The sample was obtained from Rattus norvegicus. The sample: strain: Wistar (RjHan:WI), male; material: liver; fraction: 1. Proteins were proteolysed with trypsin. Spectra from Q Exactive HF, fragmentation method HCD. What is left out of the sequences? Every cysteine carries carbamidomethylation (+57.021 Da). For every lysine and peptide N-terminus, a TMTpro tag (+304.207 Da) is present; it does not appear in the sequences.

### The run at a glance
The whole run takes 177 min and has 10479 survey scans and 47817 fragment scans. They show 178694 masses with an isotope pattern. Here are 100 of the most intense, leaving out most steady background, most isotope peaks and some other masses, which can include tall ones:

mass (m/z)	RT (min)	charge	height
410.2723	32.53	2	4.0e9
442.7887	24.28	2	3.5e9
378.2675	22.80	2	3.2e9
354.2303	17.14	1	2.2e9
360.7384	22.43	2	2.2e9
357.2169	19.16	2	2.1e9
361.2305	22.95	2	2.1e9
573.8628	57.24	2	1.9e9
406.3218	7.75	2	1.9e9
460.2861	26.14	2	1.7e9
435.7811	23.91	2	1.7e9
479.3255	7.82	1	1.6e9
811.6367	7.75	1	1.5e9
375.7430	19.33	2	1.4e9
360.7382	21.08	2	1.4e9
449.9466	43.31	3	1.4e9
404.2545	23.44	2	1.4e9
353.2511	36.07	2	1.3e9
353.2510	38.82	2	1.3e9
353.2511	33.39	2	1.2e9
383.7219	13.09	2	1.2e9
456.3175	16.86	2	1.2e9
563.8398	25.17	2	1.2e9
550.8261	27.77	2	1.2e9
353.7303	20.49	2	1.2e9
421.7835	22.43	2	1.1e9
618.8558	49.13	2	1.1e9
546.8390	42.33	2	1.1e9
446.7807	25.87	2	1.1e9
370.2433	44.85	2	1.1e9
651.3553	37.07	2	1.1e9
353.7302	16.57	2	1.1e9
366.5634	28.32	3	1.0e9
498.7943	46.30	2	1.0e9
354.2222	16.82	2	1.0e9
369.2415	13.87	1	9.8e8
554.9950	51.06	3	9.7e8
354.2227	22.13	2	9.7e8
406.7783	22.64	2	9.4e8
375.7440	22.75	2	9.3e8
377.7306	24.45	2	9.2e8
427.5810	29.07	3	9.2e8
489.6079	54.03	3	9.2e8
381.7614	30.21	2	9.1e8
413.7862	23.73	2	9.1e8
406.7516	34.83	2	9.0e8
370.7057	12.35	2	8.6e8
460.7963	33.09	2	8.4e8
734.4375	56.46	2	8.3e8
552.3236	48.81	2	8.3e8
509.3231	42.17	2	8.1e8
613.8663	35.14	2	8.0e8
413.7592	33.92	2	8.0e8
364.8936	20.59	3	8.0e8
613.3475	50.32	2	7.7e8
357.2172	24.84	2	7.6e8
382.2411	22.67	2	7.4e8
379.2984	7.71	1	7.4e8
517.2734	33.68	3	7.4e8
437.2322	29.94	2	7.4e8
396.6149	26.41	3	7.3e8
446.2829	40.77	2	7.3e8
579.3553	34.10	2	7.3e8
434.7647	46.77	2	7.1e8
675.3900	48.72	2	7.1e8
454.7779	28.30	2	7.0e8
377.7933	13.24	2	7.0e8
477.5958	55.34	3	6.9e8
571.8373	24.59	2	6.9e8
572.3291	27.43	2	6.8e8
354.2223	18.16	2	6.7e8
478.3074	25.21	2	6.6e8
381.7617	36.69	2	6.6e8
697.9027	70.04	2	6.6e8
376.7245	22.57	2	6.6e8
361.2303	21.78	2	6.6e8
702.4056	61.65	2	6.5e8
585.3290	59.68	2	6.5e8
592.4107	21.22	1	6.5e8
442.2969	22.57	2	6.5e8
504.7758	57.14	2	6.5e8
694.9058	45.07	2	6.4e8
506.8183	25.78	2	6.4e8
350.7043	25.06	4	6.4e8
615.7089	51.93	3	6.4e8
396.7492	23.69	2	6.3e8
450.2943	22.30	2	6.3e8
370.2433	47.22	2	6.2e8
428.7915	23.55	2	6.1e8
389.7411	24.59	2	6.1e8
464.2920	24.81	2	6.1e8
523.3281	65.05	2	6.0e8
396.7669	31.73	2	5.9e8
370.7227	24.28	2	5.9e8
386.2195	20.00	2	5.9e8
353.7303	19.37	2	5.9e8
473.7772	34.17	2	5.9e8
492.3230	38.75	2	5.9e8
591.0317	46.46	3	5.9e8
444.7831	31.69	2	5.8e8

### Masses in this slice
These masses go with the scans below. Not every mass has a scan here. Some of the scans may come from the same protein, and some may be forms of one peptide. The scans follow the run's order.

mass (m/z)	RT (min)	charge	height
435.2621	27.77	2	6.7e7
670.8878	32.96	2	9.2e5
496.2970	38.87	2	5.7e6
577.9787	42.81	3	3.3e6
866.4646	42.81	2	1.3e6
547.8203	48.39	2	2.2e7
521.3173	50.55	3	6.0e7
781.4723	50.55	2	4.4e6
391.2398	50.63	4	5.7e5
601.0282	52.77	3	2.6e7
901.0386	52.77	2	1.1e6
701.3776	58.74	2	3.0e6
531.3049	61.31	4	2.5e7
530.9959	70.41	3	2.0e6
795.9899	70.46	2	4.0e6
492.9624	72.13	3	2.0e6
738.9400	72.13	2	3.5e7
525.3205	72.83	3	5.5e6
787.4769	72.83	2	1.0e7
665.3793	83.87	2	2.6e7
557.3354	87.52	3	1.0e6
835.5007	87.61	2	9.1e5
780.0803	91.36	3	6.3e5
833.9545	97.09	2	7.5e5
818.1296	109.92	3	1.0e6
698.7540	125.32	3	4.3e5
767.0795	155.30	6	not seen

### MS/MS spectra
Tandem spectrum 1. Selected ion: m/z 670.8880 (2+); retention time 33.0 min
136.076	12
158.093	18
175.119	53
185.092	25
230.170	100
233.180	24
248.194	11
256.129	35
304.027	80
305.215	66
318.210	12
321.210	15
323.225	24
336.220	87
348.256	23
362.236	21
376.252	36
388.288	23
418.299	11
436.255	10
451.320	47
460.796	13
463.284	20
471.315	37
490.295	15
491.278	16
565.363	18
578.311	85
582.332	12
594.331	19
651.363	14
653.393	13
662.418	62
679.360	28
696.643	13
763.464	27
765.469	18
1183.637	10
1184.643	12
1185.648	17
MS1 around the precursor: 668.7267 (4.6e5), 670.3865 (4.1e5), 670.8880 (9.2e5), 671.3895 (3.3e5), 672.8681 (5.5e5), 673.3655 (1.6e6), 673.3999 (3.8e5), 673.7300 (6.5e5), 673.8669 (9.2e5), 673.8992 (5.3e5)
Marked peaks:
451.32	y1 +K
565.36	y2 +N
662.42	y3 +P
763.46	y4 +T
362.24	b1 +G
463.28	b2 +T
578.31	b3 +D
679.36	b4 +T
651.36	a4
305.22	cleaved tag
Peptide matches:
1. GTDTPNK - confident

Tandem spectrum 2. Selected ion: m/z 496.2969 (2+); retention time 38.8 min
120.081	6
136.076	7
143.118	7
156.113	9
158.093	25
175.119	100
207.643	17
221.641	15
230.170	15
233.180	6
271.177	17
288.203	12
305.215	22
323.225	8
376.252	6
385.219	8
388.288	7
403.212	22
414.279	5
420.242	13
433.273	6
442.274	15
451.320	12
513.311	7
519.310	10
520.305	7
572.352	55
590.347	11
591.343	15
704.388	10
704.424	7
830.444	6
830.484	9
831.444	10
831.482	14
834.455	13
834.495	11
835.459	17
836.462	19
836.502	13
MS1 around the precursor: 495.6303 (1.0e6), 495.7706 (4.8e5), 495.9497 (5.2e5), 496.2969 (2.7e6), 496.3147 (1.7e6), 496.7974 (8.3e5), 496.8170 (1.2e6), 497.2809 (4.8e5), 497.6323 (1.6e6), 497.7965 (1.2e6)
Marked peaks:
175.12	y1 +R
288.20	y2 +L
572.35	y6
420.24	b1 +D
519.31	b2 +V
590.35	b3 +A
704.39	b5 +GG
158.09	y1-NH3
271.18	y2-NH3
385.22	y4-NH3
305.22	cleaved tag
Peptide matches:
1. DVAGGLR - confident

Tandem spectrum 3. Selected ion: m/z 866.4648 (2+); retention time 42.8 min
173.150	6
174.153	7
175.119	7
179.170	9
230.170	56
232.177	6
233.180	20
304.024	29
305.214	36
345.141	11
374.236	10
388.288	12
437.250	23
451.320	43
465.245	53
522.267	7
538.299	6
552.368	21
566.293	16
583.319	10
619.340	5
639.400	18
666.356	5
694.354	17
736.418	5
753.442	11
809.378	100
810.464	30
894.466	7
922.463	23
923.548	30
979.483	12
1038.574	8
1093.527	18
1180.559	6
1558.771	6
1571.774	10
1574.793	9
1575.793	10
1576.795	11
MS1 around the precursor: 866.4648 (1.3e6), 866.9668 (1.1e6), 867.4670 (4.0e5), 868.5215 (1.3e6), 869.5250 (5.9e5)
Marked peaks:
451.32	y1 +K
552.37	y2 +T
639.40	y3 +S
753.44	y4 +N
810.46	y5 +G
923.55	y6 +L
1038.57	y7 +D
465.25	b1 +C
566.29	b2 +T
694.35	b3 +Q
809.38	b4 +D
922.46	b5 +L
979.48	b6 +G
1093.53	b7 +N
1180.56	b8 +S
736.42	y4-NH3
437.25	a1
538.30	a2
666.36	a3
894.47	a5
345.14	TQD internal
305.21	cleaved tag
Peptide matches:
1. CTQDLGNSTK - confident

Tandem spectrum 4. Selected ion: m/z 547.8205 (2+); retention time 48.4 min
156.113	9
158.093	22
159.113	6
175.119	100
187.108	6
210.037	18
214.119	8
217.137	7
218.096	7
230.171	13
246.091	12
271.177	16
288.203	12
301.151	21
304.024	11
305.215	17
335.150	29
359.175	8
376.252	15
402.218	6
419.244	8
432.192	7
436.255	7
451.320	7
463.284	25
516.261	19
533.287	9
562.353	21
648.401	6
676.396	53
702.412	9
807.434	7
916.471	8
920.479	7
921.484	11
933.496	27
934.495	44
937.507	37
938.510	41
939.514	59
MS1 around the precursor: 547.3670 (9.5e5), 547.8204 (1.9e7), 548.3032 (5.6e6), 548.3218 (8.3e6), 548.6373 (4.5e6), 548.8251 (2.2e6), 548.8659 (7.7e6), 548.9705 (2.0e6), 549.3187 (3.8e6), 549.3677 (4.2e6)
Marked peaks:
175.12	y1 +R
288.20	y2 +L
419.24	y3 +M
533.29	y4 +N
376.25	b1 +A
463.28	b2 +S
562.35	b3 +V
676.40	b4 +N
807.43	b5 +M
158.09	y1-NH3
271.18	y2-NH3
402.22	y3-NH3
516.26	y4-NH3
648.40	a4
159.11	SV-CO internal
187.11	SV internal
214.12	VN internal
218.10	NM-CO internal
246.09	NM internal
301.15	SVN internal
359.18	NML internal
432.19	SVNM internal
305.22	cleaved tag
Peptide matches:
1. ASVNMLR - confident

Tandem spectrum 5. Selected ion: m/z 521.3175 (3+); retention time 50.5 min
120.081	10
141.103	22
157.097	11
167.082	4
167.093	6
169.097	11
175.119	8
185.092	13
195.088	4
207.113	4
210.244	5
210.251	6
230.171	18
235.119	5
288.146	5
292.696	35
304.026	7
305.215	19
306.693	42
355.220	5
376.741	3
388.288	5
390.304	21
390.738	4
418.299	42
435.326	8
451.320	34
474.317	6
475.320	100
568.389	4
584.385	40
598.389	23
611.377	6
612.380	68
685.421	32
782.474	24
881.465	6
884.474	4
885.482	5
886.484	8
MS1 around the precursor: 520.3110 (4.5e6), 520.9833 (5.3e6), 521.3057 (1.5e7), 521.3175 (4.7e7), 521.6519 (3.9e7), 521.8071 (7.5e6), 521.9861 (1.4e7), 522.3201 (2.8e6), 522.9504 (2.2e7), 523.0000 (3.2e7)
Marked peaks:
451.32	y1 +K
598.39	y2 +F
685.42	y3 +S
782.47	y4 +P
418.30	b1 +I
475.32	b2 +G
612.38	b3 +H
306.69	b3^2+
355.22	b4^2+ +P
390.74	b5^2+ +A
390.30	a1
584.39	a3
141.10	PA-CO internal
157.10	PS-CO internal
167.08	PS-H2O internal
167.09	GH-CO internal
169.10	PA internal
185.09	PS internal
195.09	GH internal
235.12	HP internal
120.08	F immonium
305.22	cleaved tag
Peptide matches:
1. IGHPAPSFK - confident

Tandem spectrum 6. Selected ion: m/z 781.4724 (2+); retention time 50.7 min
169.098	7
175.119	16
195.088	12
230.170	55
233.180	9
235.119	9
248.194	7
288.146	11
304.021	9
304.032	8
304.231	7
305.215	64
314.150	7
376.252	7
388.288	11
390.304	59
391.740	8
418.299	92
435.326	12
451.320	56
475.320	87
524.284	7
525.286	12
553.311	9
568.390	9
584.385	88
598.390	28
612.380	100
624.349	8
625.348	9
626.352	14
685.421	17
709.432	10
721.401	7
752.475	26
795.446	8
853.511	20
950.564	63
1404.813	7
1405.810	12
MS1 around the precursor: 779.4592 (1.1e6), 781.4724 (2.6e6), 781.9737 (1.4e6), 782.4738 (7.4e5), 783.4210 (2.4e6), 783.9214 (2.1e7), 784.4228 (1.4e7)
Same neutral mass as scan 5, in a different charge state and at about the same time. The peaks in common include that scan's b1, b2, b3, y1, y2 and y3.
Marked peaks:
451.32	y1 +K
598.39	y2 +F
685.42	y3 +S
391.74	y4^2+ +P
853.51	y5 +A
950.56	y6 +P
418.30	b1 +I
475.32	b2 +G
612.38	b3 +H
709.43	b4 +P
390.30	a1
584.39	a3
169.10	PA internal
195.09	GH internal
235.12	HP internal
305.22	cleaved tag
Peptide matches:
1. IGHPAPSFK - confident

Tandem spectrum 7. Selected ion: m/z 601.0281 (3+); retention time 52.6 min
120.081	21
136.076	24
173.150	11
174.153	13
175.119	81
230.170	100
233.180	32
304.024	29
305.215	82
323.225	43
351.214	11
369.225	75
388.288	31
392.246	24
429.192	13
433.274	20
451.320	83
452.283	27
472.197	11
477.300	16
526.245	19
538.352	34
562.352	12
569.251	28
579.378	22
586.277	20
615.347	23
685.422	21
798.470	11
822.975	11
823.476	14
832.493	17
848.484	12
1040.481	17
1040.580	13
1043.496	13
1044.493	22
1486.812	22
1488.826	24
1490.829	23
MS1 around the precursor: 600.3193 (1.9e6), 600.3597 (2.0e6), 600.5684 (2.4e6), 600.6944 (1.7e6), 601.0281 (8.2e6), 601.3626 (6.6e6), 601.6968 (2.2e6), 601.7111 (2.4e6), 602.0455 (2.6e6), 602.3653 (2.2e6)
Marked peaks:
451.32	y1 +K
538.35	y2 +S
685.42	y3 +F
848.48	y4 +Y
392.25	b1 +S
477.30	b3^2+ +KE
120.08	F immonium
136.08	Y immonium
305.22	cleaved tag
Peptide matches:
1. SKEYFSK - confident

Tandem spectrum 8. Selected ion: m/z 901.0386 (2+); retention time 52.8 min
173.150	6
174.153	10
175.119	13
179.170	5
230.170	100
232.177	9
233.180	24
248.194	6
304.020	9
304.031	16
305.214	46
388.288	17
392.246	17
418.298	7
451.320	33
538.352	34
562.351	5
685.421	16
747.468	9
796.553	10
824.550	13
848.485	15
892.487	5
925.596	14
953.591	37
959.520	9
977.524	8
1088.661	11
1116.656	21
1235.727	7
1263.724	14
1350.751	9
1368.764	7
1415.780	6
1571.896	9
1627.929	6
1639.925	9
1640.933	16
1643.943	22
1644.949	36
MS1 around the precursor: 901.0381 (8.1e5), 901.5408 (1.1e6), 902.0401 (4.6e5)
The same neutral mass as scan 7, at another charge and at about the same time. The peaks in common include that scan's b1, y1, y2, y3 and y4.
Marked peaks:
451.32	y1 +K
538.35	y2 +S
685.42	y3 +F
848.49	y4 +Y
977.52	y5 +E
392.25	b1 +S
824.55	b2 +K
953.59	b3 +E
1116.66	b4 +Y
1263.72	b5 +F
1350.75	b6 +S
959.52	y5-H2O
796.55	a2
925.60	a3
1088.66	a4
1235.73	a5
305.21	cleaved tag
Peptide matches:
1. SKEYFSK - confident

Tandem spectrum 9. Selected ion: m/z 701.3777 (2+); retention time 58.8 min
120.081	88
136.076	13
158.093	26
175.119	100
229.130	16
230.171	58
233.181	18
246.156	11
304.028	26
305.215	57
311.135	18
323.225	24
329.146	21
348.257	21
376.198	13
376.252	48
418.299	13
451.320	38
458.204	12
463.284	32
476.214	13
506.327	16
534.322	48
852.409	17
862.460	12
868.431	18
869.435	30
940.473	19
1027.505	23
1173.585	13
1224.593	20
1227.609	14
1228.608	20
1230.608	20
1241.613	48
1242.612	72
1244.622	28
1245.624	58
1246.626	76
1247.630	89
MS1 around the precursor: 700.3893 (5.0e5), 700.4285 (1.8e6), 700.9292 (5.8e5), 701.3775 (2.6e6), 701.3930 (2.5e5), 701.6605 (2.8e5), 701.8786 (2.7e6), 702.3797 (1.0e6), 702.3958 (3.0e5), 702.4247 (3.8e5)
Marked peaks:
175.12	y1 +R
246.16	y2 +A
868.43	y8
376.25	b1 +A
463.28	b2 +S
534.32	b3 +A
862.46	b7
158.09	y1-NH3
229.13	y2-NH3
376.20	y3-NH3
348.26	a1
506.33	a3
329.15	PSGS internal
476.21	PSGSF internal
120.08	F immonium
305.22	cleaved tag
Peptide matches:
1. ASAPSGSFFAR - confident

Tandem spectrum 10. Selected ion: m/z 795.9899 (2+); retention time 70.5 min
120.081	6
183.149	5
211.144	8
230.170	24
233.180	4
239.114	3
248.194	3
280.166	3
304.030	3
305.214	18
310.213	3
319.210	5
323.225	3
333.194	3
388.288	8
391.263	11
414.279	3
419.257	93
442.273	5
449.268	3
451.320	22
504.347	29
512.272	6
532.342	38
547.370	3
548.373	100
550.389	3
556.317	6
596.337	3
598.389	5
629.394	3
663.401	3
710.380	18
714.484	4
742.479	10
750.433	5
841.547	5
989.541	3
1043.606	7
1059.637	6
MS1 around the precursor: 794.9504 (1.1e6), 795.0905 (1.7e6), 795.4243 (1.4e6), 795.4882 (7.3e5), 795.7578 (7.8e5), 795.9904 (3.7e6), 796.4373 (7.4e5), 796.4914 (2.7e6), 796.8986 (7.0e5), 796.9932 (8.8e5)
Marked peaks:
451.32	y1 +K
548.37	y2 +P
663.40	y3 +D
750.43	y4 +S
1059.64	y7 +PLV
419.26	b1 +N
532.34	b2 +I
629.39	b3 +P
742.48	b4 +L
841.55	b5 +V
1043.61	b7 +SD
391.26	a1
504.35	a2
714.48	a4
183.15	IP-CO internal
211.14	IP internal
310.21	PLV internal
512.27	PLVSD internal
305.21	cleaved tag
Peptide matches:
1. NIPLVSDPK - confident

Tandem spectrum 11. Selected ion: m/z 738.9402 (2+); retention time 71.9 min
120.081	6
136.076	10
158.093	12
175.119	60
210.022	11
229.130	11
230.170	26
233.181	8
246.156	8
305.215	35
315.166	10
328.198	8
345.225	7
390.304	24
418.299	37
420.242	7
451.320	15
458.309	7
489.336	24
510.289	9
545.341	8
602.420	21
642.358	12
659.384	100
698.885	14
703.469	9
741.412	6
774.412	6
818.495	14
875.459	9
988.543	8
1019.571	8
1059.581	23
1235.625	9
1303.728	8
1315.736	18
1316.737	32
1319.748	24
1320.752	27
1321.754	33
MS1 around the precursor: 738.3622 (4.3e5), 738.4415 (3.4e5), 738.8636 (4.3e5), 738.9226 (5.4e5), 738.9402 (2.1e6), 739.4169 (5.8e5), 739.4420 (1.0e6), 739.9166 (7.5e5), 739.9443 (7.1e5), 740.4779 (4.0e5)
Marked peaks:
175.12	y1 +R
246.16	y2 +A
345.23	y3 +V
458.31	y4 +L
545.34	y5 +S
659.38	y6 +N
774.41	y7 +D
875.46	y8 +T
988.54	y9 +L
1059.58	y10 +A
418.30	b1 +I
489.34	b2 +A
602.42	b3 +L
703.47	b4 +T
818.50	b5 +D
1019.57	b7 +NS
158.09	y1-NH3
229.13	y2-NH3
328.20	y3-NH3
642.36	y6-NH3
390.30	a1
315.17	NSL internal
305.22	cleaved tag
Peptide matches:
1. IALTDNSLVAR - confident

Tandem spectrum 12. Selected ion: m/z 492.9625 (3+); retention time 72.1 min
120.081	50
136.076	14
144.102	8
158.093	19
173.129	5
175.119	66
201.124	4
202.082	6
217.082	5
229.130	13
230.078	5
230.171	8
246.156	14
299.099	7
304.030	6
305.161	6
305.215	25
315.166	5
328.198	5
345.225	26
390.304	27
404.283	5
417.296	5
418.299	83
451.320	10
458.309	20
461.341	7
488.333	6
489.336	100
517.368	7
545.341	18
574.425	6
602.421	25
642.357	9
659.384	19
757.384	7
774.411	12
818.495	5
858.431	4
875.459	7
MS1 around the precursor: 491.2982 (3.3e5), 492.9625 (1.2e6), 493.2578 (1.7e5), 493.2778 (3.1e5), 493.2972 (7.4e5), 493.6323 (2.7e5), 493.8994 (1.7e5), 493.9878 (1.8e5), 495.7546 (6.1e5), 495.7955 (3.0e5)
Same neutral mass as scan 11, in a different charge state and at about the same time. The peaks in common include scan 11's y1, y2, y3, y4, y5, y6, y7 and y8.
Marked peaks:
175.12	y1 +R
246.16	y2 +A
345.23	y3 +V
458.31	y4 +L
545.34	y5 +S
659.38	y6 +N
774.41	y7 +D
875.46	y8 +T
418.30	b1 +I
489.34	b2 +A
602.42	b3 +L
818.50	b5 +TD
158.09	y1-NH3
229.13	y2-NH3
328.20	y3-NH3
642.36	y6-NH3
757.38	y7-NH3
858.43	y8-NH3
390.30	a1
461.34	a2
574.43	a3
173.13	SL-CO internal
201.12	SL internal
202.08	NS internal
217.08	TD internal
230.08	DN internal
315.17	NSL internal
305.22	cleaved tag
Peptide matches:
1. IALTDNSLVAR - confident

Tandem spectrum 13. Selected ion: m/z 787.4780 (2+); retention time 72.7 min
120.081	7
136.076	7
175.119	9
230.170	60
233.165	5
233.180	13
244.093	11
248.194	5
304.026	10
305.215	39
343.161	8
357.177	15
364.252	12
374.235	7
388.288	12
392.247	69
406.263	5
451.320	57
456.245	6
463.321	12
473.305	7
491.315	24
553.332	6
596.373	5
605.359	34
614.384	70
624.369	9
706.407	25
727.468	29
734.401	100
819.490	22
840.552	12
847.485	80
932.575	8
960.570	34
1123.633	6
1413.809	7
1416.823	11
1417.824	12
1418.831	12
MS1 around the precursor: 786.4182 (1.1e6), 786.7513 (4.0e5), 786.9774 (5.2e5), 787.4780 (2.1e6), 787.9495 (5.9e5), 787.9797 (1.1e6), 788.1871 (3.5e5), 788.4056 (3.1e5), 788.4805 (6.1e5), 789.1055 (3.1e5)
Marked peaks:
451.32	y1 +K
614.38	y2 +Y
727.47	y3 +I
840.55	y4 +L
392.25	b1 +S
491.32	b2 +V
605.36	b3 +N
734.40	b4 +E
847.49	b5 +L
960.57	b6 +I
1123.63	b7 +Y
596.37	y2-H2O
473.31	b2-H2O
364.25	a1
463.32	a2
706.41	a4
819.49	a5
932.58	a6
244.09	NE internal
343.16	VNE internal
357.18	NEL internal
456.25	VNEL internal
136.08	Y immonium
305.22	cleaved tag
Peptide matches:
1. SVNELIYK - confident

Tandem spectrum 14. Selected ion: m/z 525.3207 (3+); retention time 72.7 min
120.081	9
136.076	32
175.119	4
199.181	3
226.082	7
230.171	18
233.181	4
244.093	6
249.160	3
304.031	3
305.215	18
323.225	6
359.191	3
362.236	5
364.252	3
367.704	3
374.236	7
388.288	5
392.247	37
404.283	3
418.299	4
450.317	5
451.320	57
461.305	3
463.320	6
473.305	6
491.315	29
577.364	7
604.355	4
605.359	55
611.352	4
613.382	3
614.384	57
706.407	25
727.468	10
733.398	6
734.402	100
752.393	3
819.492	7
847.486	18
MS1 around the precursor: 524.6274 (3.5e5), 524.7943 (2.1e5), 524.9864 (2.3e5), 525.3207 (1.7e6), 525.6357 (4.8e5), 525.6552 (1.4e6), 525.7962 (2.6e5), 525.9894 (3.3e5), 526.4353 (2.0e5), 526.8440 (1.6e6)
Same neutral mass as scan 13, at another charge and at about the same time. Shared peaks include scan 13's b1, b2, b3, b4, b5, y1, y2 and y3.
Marked peaks:
451.32	y1 +K
614.38	y2 +Y
727.47	y3 +I
392.25	b1 +S
491.32	b2 +V
605.36	b3 +N
734.40	b4 +E
847.49	b5 +L
473.31	b2-H2O
364.25	a1
463.32	a2
577.36	a3
706.41	a4
819.49	a5
226.08	NE-H2O internal
244.09	NE internal
136.08	Y immonium
305.22	cleaved tag
Peptide matches:
1. SVNELIYK - confident

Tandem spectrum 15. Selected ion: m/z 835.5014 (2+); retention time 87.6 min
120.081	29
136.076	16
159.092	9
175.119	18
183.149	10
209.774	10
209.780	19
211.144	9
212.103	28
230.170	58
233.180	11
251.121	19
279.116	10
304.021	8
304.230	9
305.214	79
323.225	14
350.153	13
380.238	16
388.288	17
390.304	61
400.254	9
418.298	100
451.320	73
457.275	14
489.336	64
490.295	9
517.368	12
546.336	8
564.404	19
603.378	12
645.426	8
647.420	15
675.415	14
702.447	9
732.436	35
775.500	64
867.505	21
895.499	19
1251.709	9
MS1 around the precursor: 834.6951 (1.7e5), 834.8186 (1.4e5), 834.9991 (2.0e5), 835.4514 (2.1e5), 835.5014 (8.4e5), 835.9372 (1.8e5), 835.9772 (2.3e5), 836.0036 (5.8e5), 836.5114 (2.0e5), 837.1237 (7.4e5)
Marked peaks:
451.32	y1 +K
564.40	y2 +L
775.50	y4 +PN
418.30	b1 +I
489.34	b2 +A
675.42	b3 +W
732.44	b4 +G
895.50	b5 +Y
390.30	a1
647.42	a3
867.51	a5
212.10	PN internal
136.08	Y immonium
159.09	W immonium
305.21	cleaved tag
Peptide matches:
1. IAWGYPNLK - confident

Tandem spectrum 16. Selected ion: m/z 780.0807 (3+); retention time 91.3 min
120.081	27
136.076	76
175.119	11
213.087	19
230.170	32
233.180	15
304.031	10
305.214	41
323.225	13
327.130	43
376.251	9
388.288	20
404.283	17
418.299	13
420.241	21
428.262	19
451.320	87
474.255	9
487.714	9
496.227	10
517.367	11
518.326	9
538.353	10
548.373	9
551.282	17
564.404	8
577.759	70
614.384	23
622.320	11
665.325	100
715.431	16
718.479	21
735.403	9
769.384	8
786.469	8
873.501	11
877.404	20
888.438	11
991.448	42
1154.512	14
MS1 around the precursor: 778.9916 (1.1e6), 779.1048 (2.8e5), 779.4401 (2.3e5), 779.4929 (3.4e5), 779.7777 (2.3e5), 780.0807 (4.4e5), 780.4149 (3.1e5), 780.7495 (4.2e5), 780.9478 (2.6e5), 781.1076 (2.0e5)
Marked peaks:
451.32	y1 +K
614.38	y2 +Y
715.43	y3 +T
786.47	y4 +A
873.50	y5 +S
420.24	b1 +D
551.28	b2 +M
665.33	b3 +N
877.40	b5 +PD
991.45	b6 +N
1154.51	b7 +Y
213.09	PD internal
327.13	NPD internal
136.08	Y immonium
305.21	cleaved tag
Peptide matches:
1. DMNPDNYLVVSATYK - confident

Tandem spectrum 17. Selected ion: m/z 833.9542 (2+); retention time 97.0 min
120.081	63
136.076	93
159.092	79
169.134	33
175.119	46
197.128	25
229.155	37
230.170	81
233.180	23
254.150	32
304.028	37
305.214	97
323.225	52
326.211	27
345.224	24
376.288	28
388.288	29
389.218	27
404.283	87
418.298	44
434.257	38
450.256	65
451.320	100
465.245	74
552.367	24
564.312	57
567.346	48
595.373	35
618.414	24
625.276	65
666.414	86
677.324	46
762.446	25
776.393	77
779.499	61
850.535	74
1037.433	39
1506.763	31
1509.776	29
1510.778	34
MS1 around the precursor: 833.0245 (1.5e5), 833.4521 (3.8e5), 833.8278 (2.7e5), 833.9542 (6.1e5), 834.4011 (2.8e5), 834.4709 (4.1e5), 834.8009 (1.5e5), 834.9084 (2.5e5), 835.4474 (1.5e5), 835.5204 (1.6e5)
Marked peaks:
175.12	y1 +R
345.22	y3 +LG
434.26	b1 +E
305.21	cleaved tag
Peptide matches:
1. EVCLCLLELGR isolated at M+1 - tentative
2. MQLCARAWGLR isolated at M+1 - doubtful
The evidence is split between these peptides.

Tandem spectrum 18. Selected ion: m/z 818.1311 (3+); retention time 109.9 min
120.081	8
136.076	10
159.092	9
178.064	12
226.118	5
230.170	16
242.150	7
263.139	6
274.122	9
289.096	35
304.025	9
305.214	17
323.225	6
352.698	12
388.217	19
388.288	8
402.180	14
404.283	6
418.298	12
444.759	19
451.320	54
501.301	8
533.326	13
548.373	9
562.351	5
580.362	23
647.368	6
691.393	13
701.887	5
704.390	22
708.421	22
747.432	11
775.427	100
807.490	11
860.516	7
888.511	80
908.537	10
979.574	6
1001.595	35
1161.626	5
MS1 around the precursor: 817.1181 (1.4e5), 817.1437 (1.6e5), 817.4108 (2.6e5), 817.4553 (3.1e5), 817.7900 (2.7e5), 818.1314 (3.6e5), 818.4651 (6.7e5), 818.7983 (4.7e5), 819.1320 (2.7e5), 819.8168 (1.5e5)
Marked peaks:
451.32	y1 +K
580.36	y2 +E
708.42	y3 +Q
807.49	y4 +V
908.54	y5 +T
979.57	y6 +A
418.30	b1 +L
533.33	b2 +D
647.37	b3 +N
704.39	b4 +G
775.43	b5 +A
888.51	b6 +L
1001.60	b7 +L
1161.63	b8 +C
562.35	y2-H2O
691.39	y3-NH3
747.43	a5
860.52	a6
242.15	QL internal
274.12	LC internal
289.10	CQ internal
402.18	LCQ internal
305.21	cleaved tag
Peptide matches:
1. LDNGALLCQLAATVQEK - confident

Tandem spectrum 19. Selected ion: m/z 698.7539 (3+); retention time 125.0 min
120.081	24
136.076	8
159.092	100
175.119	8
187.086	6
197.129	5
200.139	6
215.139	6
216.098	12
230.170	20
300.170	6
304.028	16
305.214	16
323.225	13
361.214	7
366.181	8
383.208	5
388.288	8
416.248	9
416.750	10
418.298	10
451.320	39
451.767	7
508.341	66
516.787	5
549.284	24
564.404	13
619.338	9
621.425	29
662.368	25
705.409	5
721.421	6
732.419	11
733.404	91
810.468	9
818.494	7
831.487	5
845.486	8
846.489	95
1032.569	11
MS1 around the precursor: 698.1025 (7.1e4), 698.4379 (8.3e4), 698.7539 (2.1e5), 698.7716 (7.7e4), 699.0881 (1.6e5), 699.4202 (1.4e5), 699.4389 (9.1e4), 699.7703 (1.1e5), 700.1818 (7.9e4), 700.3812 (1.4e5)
Marked peaks:
451.32	y1 +K
508.34	y2 +G
621.43	y3 +L
549.28	b2 +ED
662.37	b3 +L
733.40	b4 +A
846.49	b5 +L
1032.57	b6 +W
705.41	a4
818.49	a5
197.13	LT-H2O internal
215.14	LT internal
216.10	TN internal
300.17	LW internal
159.09	W immonium
305.21	cleaved tag
Peptide matches:
1. EDLALWLTNLLGK - confident

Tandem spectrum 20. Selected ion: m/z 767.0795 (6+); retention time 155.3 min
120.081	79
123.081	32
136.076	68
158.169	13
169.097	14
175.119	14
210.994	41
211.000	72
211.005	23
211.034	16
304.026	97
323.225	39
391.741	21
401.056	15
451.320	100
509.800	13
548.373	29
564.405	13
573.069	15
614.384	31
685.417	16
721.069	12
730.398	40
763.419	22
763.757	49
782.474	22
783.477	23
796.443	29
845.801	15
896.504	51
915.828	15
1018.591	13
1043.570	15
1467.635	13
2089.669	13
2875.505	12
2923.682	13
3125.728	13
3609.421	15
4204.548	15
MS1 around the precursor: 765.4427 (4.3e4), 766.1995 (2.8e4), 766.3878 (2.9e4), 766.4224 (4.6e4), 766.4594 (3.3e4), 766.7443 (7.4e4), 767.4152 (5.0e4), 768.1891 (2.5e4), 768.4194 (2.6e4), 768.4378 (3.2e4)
Marked peaks: nothing assigned
Peptide matches: not identified

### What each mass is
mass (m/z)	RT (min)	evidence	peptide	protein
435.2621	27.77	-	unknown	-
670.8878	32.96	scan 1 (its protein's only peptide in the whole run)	GTDTPNK	Spag9 (rests on one peptide)
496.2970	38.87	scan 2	DVAGGLR	Tln1
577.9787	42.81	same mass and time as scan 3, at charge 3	CTQDLGNSTK	Tln1
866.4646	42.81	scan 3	CTQDLGNSTK	Tln1
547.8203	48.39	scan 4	ASVNMLR	Rpl7
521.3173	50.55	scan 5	IGHPAPSFK	Prdx1
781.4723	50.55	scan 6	IGHPAPSFK	Prdx1
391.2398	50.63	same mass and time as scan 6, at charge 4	IGHPAPSFK	Prdx1
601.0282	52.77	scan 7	SKEYFSK	Prdx1 (or a close relative)
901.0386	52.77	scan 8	SKEYFSK	Prdx1 (or a close relative)
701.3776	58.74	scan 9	ASAPSGSFFAR	Gas2
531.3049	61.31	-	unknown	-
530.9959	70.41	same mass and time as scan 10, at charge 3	NIPLVSDPK	Prdx1
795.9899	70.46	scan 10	NIPLVSDPK	Prdx1
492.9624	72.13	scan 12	IALTDNSLVAR	Rpl7
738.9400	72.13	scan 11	IALTDNSLVAR	Rpl7
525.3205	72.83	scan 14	SVNELIYK	Rpl7
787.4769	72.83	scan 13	SVNELIYK	Rpl7
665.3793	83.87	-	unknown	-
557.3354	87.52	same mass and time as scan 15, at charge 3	IAWGYPNLK	Rpl7
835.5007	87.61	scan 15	IAWGYPNLK	Rpl7
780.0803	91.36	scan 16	DMNPDNYLVVSATYK	Gas2
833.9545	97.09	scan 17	EVCLCLLELGR isolated at M+1 (only a guess)	Gas2, if the peptide is right
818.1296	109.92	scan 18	LDNGALLCQLAATVQEK	Gas2
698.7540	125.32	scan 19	EDLALWLTNLLGK	Gas2
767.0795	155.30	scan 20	unknown	-

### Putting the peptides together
- Scans 2 and 3: 2 peptides of Talin 1 (Tln1, G3V852). These scans cover residues 1136-1145 and 1172-1178 of its 2590 residues.
- Scans 4, 11, 12, 13, 14 and 15: 4 peptides of Large ribosomal subunit protein uL30 (Rpl7, P05426). These scans cover residues 140-146, 152-168 and 179-189 of its 260 residues.
- Scans 5, 6, 7, 8 and 10: 3 peptides of Peroxiredoxin-1 (Prdx1, Q63716). These scans cover residues 8-16, 101-109 and 191-197 of its 199 residues. 1 of the peptides could also come from a close relative.
- Scans 9, 16, 18 and 19: 4 peptides of Similar to growth arrest-specific protein 2-mouse (Predicted), isoform CRA_b (Gas2, A6JBH5). These scans cover residues 39-51, 62-78, 101-111 and 294-308 of its 314 residues. Scan 17 may belong here too.